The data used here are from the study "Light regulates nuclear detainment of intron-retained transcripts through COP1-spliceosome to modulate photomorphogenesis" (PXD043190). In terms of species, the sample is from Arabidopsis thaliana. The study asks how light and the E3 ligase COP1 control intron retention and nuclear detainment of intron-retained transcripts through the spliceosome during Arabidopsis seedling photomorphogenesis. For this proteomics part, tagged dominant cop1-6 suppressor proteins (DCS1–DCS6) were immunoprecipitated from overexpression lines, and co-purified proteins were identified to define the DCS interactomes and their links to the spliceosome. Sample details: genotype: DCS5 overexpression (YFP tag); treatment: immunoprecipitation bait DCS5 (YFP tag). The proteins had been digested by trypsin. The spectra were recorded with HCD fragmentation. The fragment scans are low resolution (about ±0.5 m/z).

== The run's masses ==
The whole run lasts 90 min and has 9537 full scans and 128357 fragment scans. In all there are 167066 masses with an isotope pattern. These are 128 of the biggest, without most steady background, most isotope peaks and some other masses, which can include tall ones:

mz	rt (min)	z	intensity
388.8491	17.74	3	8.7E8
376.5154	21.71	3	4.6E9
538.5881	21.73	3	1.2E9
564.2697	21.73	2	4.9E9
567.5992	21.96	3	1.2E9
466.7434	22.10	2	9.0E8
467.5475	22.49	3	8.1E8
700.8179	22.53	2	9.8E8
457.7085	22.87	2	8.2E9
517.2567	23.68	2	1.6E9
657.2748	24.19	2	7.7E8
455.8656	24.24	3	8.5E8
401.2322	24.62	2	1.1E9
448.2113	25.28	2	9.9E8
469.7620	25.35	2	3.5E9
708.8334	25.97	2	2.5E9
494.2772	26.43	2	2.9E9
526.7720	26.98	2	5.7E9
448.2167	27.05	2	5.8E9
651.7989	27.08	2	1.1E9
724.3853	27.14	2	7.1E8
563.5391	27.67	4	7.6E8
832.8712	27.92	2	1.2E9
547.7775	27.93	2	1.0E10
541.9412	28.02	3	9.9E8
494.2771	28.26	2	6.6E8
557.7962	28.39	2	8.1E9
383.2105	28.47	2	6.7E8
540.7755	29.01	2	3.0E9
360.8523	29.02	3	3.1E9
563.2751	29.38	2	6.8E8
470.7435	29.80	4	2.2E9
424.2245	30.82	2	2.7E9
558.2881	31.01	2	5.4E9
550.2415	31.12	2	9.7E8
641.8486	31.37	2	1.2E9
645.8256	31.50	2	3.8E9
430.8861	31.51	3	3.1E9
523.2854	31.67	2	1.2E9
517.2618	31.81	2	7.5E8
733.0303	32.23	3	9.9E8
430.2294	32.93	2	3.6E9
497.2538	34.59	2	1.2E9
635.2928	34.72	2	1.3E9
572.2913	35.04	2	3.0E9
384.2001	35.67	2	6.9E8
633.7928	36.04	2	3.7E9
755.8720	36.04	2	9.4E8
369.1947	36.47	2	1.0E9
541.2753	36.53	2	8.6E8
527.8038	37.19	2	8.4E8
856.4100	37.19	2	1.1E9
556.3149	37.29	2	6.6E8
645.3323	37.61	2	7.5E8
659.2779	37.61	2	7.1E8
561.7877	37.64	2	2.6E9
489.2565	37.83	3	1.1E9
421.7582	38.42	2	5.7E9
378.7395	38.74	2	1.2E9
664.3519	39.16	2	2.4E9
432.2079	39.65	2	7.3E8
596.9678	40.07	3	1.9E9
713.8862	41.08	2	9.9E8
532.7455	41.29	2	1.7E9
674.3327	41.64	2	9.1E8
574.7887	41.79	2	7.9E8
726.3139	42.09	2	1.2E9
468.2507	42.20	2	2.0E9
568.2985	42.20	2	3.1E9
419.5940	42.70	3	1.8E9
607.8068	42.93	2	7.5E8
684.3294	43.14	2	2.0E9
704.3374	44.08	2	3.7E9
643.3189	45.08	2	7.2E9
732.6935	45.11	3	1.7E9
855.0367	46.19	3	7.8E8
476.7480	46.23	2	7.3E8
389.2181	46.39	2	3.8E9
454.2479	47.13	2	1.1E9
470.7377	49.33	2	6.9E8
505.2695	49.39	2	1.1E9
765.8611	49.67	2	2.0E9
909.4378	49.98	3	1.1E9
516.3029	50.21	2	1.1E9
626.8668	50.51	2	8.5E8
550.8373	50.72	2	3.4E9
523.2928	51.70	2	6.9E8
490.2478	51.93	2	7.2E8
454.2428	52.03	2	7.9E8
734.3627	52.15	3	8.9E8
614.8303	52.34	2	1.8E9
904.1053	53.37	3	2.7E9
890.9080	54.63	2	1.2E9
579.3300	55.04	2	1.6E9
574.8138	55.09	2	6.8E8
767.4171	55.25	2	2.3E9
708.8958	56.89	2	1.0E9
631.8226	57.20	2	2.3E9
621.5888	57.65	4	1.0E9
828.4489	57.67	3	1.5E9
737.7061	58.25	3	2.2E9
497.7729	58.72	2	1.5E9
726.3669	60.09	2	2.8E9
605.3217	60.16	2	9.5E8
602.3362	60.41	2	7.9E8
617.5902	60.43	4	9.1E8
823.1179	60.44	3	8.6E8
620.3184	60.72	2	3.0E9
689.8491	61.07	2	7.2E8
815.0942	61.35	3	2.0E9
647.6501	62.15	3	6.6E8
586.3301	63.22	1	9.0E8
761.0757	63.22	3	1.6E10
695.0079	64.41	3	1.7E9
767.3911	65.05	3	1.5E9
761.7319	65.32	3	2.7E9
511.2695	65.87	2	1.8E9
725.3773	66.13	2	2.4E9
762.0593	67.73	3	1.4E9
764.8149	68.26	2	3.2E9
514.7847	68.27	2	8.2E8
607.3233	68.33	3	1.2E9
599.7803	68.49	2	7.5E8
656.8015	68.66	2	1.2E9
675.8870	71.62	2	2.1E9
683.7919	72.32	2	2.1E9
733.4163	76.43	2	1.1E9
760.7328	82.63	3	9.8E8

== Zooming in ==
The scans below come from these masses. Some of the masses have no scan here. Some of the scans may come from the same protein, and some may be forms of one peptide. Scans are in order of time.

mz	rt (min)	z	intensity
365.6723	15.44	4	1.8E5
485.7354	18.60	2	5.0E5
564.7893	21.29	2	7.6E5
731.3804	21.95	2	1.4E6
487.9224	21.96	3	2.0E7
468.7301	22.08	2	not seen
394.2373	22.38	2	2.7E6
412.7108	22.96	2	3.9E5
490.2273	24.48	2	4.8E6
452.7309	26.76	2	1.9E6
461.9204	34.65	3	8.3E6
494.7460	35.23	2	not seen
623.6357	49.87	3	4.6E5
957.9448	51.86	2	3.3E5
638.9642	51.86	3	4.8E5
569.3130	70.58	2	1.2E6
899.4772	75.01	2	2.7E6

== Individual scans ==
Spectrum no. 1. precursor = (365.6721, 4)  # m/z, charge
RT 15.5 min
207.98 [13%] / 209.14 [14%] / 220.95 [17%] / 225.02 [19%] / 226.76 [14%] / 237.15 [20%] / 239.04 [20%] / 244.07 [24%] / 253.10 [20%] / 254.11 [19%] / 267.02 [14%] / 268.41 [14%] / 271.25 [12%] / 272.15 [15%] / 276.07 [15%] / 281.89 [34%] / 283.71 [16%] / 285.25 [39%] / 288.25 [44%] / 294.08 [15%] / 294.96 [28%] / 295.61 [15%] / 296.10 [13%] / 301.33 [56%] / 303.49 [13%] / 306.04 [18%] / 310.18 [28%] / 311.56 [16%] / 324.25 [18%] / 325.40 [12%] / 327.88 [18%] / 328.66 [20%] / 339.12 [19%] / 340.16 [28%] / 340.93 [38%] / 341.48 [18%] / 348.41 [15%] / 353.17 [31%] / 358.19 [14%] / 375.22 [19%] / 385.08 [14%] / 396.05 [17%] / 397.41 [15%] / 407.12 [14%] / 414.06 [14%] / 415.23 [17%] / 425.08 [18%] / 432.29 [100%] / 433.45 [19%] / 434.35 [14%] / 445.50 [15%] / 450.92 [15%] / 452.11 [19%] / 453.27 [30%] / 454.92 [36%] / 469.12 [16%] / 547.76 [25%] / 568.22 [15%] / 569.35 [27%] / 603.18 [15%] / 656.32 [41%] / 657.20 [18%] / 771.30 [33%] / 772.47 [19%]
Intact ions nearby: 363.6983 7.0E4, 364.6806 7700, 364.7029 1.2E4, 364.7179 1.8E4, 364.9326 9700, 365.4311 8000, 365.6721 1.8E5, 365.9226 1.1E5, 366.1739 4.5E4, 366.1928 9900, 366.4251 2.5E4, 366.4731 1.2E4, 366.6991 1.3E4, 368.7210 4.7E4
Top candidate: VHEGEHDSHGSIR (confidence 0.99)
Identified fragments: y2+ at 288.25, y3+ at 375.22, y4+ at 432.29, y5+ at 569.35, y5++ at 285.25, y6+ at 656.32, y6++ at 328.66, y7+ at 771.30, y8++ at 454.92, y10++ at 547.76, b2+ at 237.15, y3-NH3+ at 358.19, y4-NH3+ at 415.23, a2+ at 209.14, y4+ M+1 at 433.45, y6+ M+1 at 657.20, y7+ M+1 at 772.47

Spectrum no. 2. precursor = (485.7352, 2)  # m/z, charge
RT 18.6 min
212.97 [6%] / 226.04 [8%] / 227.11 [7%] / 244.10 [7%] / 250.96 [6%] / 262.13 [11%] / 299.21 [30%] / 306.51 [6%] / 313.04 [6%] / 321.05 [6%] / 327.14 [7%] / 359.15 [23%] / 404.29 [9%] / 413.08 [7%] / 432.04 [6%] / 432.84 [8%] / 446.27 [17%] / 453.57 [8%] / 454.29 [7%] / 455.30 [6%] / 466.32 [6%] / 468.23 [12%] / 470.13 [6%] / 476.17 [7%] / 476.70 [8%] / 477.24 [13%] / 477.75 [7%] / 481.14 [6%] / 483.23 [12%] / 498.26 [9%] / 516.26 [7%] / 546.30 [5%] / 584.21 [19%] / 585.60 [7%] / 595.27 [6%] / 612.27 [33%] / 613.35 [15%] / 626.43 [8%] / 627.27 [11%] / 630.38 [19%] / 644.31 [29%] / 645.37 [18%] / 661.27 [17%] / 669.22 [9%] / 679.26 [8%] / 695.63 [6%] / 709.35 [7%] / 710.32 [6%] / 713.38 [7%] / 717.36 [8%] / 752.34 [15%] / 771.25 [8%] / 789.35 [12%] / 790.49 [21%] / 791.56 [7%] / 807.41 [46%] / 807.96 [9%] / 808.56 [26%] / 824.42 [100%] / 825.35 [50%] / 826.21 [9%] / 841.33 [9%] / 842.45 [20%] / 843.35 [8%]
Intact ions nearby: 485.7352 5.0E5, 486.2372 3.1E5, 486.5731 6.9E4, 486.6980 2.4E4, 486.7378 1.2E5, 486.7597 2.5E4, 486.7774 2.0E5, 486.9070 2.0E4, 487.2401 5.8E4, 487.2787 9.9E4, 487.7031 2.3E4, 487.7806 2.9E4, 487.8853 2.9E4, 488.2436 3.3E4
Top candidate: YYREPDK (confidence 0.99)
Identified fragments: y2+ at 262.13, y3+ at 359.15, y5+ at 644.31, y6+ at 807.41, b2+ at 327.14, b3+ at 483.23, b4+ at 612.27, b5+ at 709.35, b6+ at 824.42, y2-H2O+ at 244.10, y4-H2O+ at 470.13, y5-NH3+ at 627.27, y6-H2O+ at 789.35, b3-NH3+ at 466.32, b4-NH3+ at 595.27, a2+ at 299.21, prec-H2O++ at 476.70, b4+ M+1 at 613.35, b6+ M+1 at 825.35

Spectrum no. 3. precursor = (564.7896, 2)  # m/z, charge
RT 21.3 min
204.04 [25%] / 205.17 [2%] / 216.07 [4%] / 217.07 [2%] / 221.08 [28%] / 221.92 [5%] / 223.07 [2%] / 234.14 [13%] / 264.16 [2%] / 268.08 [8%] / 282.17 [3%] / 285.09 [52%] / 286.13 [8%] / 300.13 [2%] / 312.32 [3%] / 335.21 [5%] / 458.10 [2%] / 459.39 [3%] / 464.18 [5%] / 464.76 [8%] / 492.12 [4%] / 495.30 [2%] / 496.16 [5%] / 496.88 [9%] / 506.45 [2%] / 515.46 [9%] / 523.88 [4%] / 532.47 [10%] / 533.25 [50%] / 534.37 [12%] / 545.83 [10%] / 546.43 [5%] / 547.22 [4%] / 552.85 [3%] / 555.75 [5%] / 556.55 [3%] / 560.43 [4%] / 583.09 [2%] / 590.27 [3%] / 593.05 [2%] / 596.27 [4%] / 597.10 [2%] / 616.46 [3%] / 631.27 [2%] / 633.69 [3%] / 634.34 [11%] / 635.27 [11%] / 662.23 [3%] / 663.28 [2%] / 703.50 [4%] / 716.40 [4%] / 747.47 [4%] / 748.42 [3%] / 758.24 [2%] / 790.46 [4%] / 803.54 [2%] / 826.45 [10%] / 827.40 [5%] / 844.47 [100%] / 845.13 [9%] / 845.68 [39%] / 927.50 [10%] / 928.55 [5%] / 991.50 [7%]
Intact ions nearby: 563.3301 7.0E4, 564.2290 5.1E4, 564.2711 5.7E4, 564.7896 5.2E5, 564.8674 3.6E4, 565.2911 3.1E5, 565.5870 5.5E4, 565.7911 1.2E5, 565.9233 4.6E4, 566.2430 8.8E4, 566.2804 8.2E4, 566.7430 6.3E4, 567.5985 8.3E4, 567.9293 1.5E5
Top candidate: HM[Oxidation]PLTPTTSK (confidence 0.99)
Identified fragments: y2+ at 234.14, y3+ at 335.21, y5+ at 533.25, y6+ at 634.34, y7+ at 747.47, y8+ at 844.47, y9+ at 991.50, b2+ at 285.09, b4+ at 495.30, b5+ at 596.27, y8-H2O+ at 826.45, y5+ M+1 at 534.37, y7+ M+1 at 748.42

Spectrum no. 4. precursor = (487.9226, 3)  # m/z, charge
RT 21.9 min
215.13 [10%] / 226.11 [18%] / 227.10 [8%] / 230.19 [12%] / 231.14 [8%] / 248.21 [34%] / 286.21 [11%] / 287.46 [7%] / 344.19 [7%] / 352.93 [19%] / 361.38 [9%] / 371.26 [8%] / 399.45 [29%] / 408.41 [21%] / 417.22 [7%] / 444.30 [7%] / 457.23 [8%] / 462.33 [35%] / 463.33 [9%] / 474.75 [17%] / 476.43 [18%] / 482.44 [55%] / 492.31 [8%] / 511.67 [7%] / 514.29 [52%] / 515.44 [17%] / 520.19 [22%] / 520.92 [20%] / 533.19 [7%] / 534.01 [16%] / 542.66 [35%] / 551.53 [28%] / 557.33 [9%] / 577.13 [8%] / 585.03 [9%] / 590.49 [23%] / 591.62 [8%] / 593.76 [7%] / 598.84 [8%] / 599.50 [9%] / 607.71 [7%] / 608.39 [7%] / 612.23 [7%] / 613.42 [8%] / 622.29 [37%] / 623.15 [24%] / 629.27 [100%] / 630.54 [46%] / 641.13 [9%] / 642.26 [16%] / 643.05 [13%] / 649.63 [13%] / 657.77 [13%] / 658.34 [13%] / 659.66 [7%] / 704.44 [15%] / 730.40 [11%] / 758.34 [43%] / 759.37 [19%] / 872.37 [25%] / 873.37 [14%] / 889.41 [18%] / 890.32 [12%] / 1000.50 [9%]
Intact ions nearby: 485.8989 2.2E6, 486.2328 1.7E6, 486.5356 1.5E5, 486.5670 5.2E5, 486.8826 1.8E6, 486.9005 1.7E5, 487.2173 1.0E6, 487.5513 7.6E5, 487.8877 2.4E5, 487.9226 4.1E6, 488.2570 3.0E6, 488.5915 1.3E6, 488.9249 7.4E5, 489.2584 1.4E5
Top candidate: REIDDENKTLTK (confidence 0.99)
Identified fragments: y2+ at 248.21, y3+ at 361.38, y4+ at 462.33, y5+ at 590.49, y6+ at 704.44, y6++ at 352.93, y7++ at 417.22, y8++ at 474.75, b2+ at 286.21, b4+ at 514.29, b5+ at 629.27, b6+ at 758.34, b7+ at 872.37, b8+ at 1000.50, b9++ at 551.53, b10++ at 607.71, b11++ at 658.34, y2-H2O+ at 230.19, y4-H2O+ at 444.30, y7-H2O++ at 408.41, b5-NH3+ at 612.23, b10-H2O++ at 598.84, y4+ M+1 at 463.33, b4+ M+1 at 515.44, y5+ M+1 at 591.62, b6+ M+1 at 759.37, b7+ M+1 at 873.37

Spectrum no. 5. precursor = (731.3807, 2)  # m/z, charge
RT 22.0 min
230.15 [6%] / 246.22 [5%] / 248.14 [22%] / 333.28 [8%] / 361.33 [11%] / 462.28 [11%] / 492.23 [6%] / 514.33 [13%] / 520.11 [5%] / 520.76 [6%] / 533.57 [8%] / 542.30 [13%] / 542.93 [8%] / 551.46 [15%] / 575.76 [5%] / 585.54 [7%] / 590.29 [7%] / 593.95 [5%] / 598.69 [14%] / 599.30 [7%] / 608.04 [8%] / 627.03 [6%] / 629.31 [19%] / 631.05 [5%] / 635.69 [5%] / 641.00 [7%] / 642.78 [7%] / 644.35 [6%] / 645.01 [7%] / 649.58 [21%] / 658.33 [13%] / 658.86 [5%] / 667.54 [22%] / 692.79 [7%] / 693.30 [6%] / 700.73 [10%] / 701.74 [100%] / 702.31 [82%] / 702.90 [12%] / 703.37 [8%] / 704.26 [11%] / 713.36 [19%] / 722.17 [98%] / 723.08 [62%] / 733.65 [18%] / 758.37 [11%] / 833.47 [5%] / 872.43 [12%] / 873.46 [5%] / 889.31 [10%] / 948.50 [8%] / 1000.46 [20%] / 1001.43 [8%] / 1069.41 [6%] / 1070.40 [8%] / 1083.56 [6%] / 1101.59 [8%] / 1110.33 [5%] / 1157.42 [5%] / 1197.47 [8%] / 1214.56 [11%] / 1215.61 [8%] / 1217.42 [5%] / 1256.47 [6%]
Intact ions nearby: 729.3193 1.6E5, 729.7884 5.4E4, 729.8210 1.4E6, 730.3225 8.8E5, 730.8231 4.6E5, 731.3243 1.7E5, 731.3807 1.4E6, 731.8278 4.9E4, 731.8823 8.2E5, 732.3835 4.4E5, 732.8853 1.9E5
Same neutral mass as scan 4, at another charge and at about the same time. The peaks in common include that scan's b8+, b9++, b10++, b11++, y2+, y3+, y4+ and y5+.
Top candidate: REIDDENKTLTK (confidence 0.99)
Identified fragments: y2+ at 248.14, y3+ at 361.33, y4+ at 462.28, y5+ at 590.29, y7+ at 833.47, y8+ at 948.50, b4+ at 514.33, b5+ at 629.31, b6+ at 758.37, b7+ at 872.43, b8+ at 1000.46, b9+ at 1101.59, b9++ at 551.46, b10+ at 1214.56, b10++ at 608.04, b11++ at 658.33, y2-H2O+ at 230.15, y11-H2O++ at 644.35, b9-H2O+ at 1083.56, prec-H2O++ at 722.17, b7+ M+1 at 873.46, b8+ M+1 at 1001.43, b10+ M+1 at 1215.61

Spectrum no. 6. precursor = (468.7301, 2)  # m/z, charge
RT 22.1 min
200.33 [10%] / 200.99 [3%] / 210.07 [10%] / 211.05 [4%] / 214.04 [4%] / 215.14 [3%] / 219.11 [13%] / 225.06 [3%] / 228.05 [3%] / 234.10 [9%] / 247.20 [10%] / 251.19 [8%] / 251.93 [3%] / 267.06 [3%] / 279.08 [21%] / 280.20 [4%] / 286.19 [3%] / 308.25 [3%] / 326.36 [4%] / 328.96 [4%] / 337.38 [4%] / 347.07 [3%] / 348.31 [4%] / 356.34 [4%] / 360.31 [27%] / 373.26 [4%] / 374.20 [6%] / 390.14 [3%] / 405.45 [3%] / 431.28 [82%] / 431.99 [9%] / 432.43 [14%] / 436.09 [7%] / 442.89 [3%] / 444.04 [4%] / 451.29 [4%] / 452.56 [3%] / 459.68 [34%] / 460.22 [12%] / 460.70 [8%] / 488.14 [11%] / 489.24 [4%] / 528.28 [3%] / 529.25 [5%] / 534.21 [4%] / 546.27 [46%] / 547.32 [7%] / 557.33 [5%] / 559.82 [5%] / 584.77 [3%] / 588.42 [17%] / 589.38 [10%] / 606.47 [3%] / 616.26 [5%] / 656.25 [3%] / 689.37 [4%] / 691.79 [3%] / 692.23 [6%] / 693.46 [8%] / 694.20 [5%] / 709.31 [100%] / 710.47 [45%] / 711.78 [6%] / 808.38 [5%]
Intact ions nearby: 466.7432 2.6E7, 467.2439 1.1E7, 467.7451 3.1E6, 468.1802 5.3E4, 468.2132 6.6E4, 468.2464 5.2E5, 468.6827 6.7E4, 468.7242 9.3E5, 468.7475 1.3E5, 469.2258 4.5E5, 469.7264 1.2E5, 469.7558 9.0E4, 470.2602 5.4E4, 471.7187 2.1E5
Top candidate: QVYDAGQR (confidence 0.99)
Identified fragments: y3+ at 360.31, y4+ at 431.28, y5+ at 546.27, y6+ at 709.31, y7+ at 808.38, b2+ at 228.05, y2-NH3+ at 286.19, y5-H2O+ at 528.28, y5-NH3+ at 529.25, b2-H2O+ at 210.07, b3-H2O+ at 373.26, b3-NH3+ at 374.20, b4-H2O+ at 488.14, b6-H2O+ at 616.26, a2+ at 200.33, prec-H2O++ at 459.68, y5+ M+1 at 547.32, y6+ M+1 at 710.47

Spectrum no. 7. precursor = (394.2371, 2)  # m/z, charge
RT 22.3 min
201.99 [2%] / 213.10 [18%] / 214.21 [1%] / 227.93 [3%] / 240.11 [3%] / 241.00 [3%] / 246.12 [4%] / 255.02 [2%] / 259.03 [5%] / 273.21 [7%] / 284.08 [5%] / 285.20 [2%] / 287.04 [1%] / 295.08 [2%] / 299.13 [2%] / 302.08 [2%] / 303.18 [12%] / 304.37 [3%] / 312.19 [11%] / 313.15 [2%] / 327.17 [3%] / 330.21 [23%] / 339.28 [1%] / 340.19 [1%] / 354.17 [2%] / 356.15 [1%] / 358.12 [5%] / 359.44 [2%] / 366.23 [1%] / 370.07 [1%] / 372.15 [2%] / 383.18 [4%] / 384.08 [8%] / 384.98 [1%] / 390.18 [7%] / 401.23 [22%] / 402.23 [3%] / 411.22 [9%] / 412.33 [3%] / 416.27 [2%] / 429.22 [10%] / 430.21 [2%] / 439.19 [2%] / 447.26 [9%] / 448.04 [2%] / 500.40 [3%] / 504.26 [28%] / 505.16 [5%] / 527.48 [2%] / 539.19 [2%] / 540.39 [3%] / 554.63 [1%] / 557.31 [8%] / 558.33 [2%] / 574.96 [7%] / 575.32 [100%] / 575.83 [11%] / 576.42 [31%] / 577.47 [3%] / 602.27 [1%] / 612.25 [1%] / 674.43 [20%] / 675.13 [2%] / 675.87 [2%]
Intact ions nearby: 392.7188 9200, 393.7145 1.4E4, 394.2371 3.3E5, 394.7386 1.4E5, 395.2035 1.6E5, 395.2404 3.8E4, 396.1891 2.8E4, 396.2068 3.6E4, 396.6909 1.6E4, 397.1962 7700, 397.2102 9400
Top candidate: LVAGGSGVK (confidence 0.99)
Identified fragments: y2+ at 246.12, y3+ at 303.18, y4+ at 390.18, y5+ at 447.26, y6+ at 504.26, y7+ at 575.32, y8+ at 674.43, b2+ at 213.10, b3+ at 284.08, y5-H2O+ at 429.22, y7-H2O+ at 557.31, y6+ M+1 at 505.16

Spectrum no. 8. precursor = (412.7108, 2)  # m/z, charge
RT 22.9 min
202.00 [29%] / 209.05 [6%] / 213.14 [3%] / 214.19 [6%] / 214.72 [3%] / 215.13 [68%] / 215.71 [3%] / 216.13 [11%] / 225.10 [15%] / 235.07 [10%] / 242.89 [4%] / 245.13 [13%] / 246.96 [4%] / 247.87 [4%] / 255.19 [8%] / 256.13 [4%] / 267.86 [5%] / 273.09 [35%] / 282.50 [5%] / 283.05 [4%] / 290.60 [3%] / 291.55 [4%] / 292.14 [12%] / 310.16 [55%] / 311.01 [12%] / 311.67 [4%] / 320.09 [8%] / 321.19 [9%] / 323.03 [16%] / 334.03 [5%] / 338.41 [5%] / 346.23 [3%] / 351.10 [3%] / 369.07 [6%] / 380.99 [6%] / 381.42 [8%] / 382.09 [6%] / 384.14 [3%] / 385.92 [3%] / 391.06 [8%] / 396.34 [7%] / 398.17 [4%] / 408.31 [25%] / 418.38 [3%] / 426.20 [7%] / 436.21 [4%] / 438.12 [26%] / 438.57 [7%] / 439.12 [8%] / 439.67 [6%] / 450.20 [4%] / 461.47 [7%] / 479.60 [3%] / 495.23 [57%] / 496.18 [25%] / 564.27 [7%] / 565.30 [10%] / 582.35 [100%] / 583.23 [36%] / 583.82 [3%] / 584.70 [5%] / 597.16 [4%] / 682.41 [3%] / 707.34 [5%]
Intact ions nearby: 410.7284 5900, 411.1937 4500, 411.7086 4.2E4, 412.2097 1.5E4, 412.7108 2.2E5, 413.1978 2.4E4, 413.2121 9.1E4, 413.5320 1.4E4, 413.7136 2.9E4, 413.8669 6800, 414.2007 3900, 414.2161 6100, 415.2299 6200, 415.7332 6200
Top candidate: ELSGGAYK (confidence 0.98)
Identified fragments: y2+ at 310.16, y4+ at 438.12, y5+ at 495.23, y6+ at 582.35, y6-H2O+ at 564.27, y6-NH3+ at 565.30, b2-H2O+ at 225.10, b5-H2O+ at 426.20, a2+ at 215.13, y2-H2O+ or y6++ at 292.14, y5+ M+1 at 496.18, y6+ M+1 at 583.23

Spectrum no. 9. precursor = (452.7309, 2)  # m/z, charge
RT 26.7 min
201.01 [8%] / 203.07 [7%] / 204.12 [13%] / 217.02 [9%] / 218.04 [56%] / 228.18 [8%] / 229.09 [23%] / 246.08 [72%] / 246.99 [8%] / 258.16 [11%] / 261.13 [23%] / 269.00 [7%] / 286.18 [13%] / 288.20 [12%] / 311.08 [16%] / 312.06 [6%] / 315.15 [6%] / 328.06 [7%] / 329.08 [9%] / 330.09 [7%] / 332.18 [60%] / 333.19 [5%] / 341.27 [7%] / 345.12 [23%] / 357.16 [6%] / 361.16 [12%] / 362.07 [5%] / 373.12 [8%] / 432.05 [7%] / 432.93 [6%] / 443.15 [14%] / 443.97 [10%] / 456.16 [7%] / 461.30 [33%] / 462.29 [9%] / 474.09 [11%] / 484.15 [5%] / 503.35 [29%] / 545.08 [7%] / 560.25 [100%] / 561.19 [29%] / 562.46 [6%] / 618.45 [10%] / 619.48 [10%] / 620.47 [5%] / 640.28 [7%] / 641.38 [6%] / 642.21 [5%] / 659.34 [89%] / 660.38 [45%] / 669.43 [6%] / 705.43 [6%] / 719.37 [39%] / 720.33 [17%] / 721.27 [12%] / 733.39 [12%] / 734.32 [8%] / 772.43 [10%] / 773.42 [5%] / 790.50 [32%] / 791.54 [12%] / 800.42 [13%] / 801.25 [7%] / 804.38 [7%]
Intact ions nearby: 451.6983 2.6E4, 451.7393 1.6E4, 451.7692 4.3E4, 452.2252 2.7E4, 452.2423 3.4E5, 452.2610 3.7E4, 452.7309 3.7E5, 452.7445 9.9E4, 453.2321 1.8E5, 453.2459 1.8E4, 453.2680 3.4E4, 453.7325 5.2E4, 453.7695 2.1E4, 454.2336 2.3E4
Top candidate: NMVVEAGGK (confidence 0.99)
Identified fragments: y2+ at 204.12, y3+ at 261.13, y4+ at 332.18, y5+ at 461.30, y6+ at 560.25, y7+ at 659.34, y8+ at 790.50, b2+ at 246.08, b3+ at 345.12, y4-NH3+ at 315.15, y8-H2O+ at 772.43, b2-H2O+ at 228.18, b2-NH3+ at 229.09, b3-NH3+ at 328.06, a2+ at 218.04, y5+ M+1 at 462.29, y6+ M+1 at 561.19, y7+ M+1 at 660.38, y8+ M+1 at 791.54

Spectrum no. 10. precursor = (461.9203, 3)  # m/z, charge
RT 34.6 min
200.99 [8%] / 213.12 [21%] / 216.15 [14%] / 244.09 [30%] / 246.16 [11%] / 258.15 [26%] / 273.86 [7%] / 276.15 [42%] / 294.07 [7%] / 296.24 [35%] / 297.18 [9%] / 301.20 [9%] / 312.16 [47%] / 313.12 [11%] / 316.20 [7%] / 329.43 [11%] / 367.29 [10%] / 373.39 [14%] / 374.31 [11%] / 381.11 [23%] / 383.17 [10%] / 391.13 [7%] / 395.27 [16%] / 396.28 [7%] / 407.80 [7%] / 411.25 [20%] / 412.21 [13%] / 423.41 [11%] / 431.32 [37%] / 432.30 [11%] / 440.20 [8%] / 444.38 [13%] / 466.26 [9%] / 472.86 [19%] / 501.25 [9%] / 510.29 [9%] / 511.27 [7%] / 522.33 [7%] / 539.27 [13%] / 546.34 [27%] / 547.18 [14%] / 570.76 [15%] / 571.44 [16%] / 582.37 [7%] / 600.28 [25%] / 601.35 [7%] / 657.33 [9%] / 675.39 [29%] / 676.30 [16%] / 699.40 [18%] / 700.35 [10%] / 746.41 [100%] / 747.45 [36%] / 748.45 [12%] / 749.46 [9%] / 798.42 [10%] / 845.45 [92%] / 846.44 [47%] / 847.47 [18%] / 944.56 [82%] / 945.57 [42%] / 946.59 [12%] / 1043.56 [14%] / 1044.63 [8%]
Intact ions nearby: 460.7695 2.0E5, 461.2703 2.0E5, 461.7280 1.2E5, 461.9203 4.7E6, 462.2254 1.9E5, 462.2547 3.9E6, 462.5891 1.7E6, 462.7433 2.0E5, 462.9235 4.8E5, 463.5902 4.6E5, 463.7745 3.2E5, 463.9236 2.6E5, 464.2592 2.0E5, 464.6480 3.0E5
Top candidate: GADPVVVAEDGKVK (confidence 0.99)
Identified fragments: y2+ at 246.16, y3+ at 374.31, y4+ at 431.32, y5+ at 546.34, y5++ at 273.86, y6+ at 675.39, y7+ at 746.41, y8+ at 845.45, y8++ at 423.41, y9+ at 944.56, y9++ at 472.86, y10+ at 1043.56, y10++ at 522.33, y11++ at 570.76, b3+ at 244.09, b5+ at 440.20, b6+ at 539.27, y6-H2O+ at 657.33, a3+ or y4++ at 216.15, y4+ M+1 at 432.30, y6+ M+1 at 676.30, y7+ M+1 at 747.45, y8+ M+1 at 846.44, y9+ M+1 at 945.57, y10+ M+1 at 1044.63

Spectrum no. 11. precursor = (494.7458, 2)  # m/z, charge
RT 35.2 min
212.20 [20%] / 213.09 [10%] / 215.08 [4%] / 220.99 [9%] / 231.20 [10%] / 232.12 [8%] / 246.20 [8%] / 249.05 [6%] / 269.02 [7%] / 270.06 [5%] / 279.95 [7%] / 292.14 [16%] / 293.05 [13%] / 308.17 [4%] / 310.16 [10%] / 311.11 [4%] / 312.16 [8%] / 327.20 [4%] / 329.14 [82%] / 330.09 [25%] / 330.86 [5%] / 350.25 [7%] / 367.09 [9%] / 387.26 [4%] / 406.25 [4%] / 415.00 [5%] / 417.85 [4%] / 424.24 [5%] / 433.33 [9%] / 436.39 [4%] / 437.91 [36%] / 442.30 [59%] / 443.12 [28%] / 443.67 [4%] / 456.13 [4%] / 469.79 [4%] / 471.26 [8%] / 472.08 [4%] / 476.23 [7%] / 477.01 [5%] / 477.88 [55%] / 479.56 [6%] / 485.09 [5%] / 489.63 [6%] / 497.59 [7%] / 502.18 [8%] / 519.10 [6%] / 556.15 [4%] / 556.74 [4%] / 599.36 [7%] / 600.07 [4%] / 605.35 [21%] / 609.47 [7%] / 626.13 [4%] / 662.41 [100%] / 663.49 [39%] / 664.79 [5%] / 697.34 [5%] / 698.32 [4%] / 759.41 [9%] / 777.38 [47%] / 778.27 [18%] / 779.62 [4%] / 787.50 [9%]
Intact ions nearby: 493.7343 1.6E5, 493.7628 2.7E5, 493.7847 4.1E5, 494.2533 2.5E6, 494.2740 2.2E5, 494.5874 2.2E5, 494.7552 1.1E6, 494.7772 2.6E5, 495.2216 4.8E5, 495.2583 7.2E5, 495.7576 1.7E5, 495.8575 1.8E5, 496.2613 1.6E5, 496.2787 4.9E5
Top candidate: NPDGYLPGR (confidence 0.99)
Identified fragments: y2+ at 232.12, y3+ at 329.14, y4+ at 442.30, y5+ at 605.35, y6+ at 662.41, y7+ at 777.38, y8++ at 437.91, b2+ at 212.20, b3+ at 327.20, y2-NH3+ at 215.08, y3-NH3+ at 312.16, y7-H2O+ at 759.41, b3-NH3+ at 310.16, b4-NH3+ at 367.09, y6+ M+1 at 663.49, y7+ M+1 at 778.27

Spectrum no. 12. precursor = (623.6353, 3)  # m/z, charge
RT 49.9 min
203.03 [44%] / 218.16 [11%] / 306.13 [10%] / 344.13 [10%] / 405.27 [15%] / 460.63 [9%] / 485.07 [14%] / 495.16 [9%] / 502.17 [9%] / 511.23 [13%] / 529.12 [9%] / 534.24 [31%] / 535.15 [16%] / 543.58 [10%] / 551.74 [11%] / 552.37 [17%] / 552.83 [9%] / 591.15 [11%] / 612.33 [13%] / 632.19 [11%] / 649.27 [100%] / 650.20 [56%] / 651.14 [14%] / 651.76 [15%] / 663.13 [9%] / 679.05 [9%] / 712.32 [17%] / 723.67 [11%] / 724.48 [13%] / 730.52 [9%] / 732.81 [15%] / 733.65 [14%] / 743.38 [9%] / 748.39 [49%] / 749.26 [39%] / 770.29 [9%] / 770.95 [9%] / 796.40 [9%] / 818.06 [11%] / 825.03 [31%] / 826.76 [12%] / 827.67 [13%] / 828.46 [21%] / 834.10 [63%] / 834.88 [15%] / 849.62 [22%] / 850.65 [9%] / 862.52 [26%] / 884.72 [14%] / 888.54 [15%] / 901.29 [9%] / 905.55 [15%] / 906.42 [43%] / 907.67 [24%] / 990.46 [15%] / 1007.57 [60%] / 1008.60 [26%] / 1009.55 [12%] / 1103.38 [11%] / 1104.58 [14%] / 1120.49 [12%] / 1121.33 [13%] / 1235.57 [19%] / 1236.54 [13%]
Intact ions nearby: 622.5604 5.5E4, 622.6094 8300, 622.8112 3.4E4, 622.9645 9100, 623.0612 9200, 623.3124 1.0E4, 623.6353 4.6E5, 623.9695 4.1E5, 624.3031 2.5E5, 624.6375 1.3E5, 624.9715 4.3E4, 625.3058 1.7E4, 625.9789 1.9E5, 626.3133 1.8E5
Top candidate: TTSDTKDITGTVDEVMR (confidence 0.99)
Identified fragments: y2+ at 306.13, y3+ at 405.27, y4+ at 534.24, y5+ at 649.27, y6+ at 748.39, y8+ at 906.42, y9+ at 1007.57, y10+ at 1120.49, y11+ at 1235.57, y15++ at 834.10, y16++ at 884.72, b2+ at 203.03, b8+ at 862.52, b10++ at 511.23, y5-NH3+ at 632.19, y15-H2O++ at 825.03, b14++ or y13++ at 732.81, y5+ M+1 at 650.20, y9+ M+1 at 1008.60, y11+ M+1 at 1236.54

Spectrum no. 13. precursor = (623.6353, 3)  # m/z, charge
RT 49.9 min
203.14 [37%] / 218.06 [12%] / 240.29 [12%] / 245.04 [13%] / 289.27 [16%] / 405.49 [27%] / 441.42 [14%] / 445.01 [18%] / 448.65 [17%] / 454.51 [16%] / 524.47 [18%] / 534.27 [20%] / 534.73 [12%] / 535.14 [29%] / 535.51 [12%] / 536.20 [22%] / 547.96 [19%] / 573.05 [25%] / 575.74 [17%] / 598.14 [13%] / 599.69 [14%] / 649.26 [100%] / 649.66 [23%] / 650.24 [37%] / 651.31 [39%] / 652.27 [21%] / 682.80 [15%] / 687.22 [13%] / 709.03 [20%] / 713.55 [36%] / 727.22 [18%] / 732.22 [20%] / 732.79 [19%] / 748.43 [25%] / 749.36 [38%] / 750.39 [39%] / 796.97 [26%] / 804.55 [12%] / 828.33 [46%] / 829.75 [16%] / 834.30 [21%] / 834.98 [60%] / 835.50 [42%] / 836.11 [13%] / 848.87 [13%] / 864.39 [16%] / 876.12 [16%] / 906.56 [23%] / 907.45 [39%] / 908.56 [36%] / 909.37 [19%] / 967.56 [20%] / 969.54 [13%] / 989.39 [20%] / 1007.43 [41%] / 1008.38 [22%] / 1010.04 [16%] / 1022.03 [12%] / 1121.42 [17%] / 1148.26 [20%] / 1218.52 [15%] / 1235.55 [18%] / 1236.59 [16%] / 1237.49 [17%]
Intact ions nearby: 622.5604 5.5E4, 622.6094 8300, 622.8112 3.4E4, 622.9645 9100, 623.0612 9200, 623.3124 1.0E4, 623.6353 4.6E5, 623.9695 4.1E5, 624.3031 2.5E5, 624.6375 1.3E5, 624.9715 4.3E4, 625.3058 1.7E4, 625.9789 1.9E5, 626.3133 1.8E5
Same precursor as scan 12 and at about the same time. Recurring here: scan 12's b2+, y4+, y5+, y6+, y8+, y9+, y11+ and y15++.
Top candidate: TTSDTKDITGTVDEVMR (confidence 0.99)
Identified fragments: y4+ at 534.27, y5+ at 649.26, y6+ at 748.43, y8+ at 906.56, y9+ at 1007.43, y11+ at 1235.55, y12++ at 682.80, y15++ at 834.30, b2+ at 203.14, b7+ at 749.36, b11+ at 1121.42, y2-NH3+ at 289.27, y13++ or b14++ at 732.79, y9+ M+1 at 1008.38, y11+ M+1 at 1236.59

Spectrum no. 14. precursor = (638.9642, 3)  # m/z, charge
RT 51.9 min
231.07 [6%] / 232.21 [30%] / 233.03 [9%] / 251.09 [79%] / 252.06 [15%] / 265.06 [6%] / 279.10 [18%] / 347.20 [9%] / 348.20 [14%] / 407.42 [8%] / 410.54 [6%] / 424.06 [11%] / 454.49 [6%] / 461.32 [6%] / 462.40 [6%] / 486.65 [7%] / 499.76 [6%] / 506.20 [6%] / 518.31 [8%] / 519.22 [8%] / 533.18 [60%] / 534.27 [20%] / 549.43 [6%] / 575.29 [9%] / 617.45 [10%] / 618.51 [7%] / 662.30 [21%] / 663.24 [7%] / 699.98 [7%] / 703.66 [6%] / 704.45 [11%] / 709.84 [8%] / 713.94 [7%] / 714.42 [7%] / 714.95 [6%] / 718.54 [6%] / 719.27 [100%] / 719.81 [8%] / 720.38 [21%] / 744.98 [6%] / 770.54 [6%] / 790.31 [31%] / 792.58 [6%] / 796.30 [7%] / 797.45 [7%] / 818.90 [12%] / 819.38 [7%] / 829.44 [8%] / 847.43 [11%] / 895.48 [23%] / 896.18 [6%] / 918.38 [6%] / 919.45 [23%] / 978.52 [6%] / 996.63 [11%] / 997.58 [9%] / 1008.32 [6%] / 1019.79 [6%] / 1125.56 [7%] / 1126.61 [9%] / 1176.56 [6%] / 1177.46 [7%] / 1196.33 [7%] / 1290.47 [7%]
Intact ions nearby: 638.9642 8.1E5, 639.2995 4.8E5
Top candidate: DYPLHLGVTEAGEGEDGR (confidence 0.99)
Identified fragments: y2+ at 232.21, y3+ at 347.20, y5+ at 533.18, y6+ at 662.30, y7+ at 719.27, y8+ at 790.31, y9+ at 919.45, y12+ at 1176.56, y14++ at 713.94, y15++ at 770.54, y16++ at 818.90, b2+ at 279.10, b7+ at 796.30, b8+ at 895.48, b9+ at 996.63, b10+ at 1125.56, b9-H2O+ at 978.52, a2+ at 251.09, a3+ at 348.20, y5+ M+1 at 534.27, y6+ M+1 at 663.24

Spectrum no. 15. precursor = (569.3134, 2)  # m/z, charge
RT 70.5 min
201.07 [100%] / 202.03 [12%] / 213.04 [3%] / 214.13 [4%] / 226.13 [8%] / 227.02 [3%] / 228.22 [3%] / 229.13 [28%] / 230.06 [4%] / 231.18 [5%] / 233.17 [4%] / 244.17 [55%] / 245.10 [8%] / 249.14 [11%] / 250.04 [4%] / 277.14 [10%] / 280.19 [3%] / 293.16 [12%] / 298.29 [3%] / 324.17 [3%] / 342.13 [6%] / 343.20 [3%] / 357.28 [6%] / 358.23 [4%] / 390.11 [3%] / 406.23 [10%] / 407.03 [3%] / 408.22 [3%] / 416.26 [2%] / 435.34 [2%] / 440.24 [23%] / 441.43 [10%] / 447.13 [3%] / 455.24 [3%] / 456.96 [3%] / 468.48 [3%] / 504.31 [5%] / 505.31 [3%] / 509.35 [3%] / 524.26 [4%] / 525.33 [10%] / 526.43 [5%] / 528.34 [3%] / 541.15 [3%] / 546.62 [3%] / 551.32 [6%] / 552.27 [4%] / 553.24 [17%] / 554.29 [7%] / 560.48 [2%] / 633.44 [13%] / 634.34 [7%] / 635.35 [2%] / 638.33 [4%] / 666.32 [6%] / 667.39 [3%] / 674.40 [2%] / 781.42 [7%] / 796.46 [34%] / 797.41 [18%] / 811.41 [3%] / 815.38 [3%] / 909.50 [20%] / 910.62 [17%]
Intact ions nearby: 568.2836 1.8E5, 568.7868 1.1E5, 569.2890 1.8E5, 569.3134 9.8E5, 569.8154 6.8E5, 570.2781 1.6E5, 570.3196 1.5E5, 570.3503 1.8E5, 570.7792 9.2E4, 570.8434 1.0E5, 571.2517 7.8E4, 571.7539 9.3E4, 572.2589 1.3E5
Top candidate: DIIYEFIPK (confidence 0.99)
Identified fragments: y2+ at 244.17, y3+ at 357.28, y4+ at 504.31, y5+ at 633.44, y6+ at 796.46, y7+ at 909.50, b2+ at 229.13, b3+ at 342.13, b4+ at 505.31, b5+ at 634.34, b6+ at 781.42, b3-H2O+ at 324.17, a2+ at 201.07, b5+ M+1 at 635.35, y6+ M+1 at 797.41

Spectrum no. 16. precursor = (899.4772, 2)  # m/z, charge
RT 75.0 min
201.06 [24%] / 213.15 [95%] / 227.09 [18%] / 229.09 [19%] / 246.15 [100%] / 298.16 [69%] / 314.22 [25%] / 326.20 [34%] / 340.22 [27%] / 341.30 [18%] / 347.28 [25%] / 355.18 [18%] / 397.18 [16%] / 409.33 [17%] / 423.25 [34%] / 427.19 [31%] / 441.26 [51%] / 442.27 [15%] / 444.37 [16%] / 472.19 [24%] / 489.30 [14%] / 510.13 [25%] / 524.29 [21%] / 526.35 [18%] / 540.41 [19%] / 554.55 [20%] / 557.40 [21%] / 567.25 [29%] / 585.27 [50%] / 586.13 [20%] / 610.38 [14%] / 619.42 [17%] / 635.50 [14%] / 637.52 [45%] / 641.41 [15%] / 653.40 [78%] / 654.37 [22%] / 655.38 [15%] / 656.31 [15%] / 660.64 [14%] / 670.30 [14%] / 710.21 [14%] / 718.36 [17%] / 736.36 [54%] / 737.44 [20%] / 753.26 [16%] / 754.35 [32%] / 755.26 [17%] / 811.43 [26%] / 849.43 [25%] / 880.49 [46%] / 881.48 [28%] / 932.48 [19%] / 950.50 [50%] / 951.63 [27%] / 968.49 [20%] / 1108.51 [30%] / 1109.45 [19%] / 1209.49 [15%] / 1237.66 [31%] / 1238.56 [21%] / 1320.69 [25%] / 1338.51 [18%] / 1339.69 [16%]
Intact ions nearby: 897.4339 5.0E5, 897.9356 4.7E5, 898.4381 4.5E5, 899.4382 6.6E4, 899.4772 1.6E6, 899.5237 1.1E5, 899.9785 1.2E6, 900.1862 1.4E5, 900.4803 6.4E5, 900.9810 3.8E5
Top candidate: VLLDGSPESPLETITVQ (confidence 0.99)
Identified fragments: y2+ at 246.15, y3+ at 347.28, b2+ at 213.15, b3+ at 326.20, b4+ at 441.26, b6+ at 585.27, b8+ at 811.43, b11+ at 1108.51, b12+ at 1237.66, y2-NH3+ at 229.09, b4-H2O+ at 423.25, b6-H2O+ at 567.25, b9-H2O+ at 880.49, b13-H2O+ at 1320.69, a3+ at 298.16, a6+ at 557.40, b6+ M+1 at 586.13, b9-H2O+ M+1 at 881.48, b11+ M+1 at 1109.45, b12+ M+1 at 1238.56

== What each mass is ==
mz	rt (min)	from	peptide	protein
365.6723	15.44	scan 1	VHEGEHDSHGSIR	AT4G23670 protein (Q9SUR0)
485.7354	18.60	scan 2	YYREPDK	FAD7
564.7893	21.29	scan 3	HM[Oxidation]PLTPTTSK	PGDH1
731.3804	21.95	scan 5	REIDDENKTLTK	AT4G23670 protein (Q9SUR0)
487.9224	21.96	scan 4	REIDDENKTLTK	AT4G23670 protein (Q9SUR0)
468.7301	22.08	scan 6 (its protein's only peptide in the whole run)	QVYDAGQR	Pyridoxal phosphate homeostasis protein (Q944L8) (rests on one peptide)
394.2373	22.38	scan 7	LVAGGSGVK	PGDH1
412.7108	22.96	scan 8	ELSGGAYK	ISPG
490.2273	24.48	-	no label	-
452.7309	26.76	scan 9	NMVVEAGGK	IIL1
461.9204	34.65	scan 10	GADPVVVAEDGKVK	adenosine kinase (A0A7G2F5E9) (or a close relative)
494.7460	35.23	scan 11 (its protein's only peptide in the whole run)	NPDGYLPGR	hypothetical protein (A0A7G2EAH8) (rests on one peptide)
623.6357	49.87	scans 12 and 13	TTSDTKDITGTVDEVMR	ISPG
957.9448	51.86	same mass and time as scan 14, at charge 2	DYPLHLGVTEAGEGEDGR	ISPG
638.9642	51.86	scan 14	DYPLHLGVTEAGEGEDGR	ISPG
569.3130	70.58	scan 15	DIIYEFIPK	AT4G23670 protein (Q9SUR0)
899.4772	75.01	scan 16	VLLDGSPESPLETITVQ	PGDH1

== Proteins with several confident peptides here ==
- Scans 1, 4, 5 and 15: 3 peptides of AT4G23670 protein (At4g23670, Q9SUR0). These scans cover residues 44-56, 73-84 and 99-107 of its 151 residues.
- Scans 3, 7 and 16: 3 peptides of D-3-phosphoglycerate dehydrogenase 1, chloroplastic (PGDH1, O49485). These scans cover residues 261-270, 402-410 and 468-484 of its 603 residues.
- Scans 8, 12, 13 and 14: 3 peptides of 4-hydroxy-3-methylbut-2-en-1-yl diphosphate synthase (ferredoxin), chloroplastic (ISPG, F4K0E8). These scans cover residues 109-125, 305-322 and 502-509 of its 741 residues.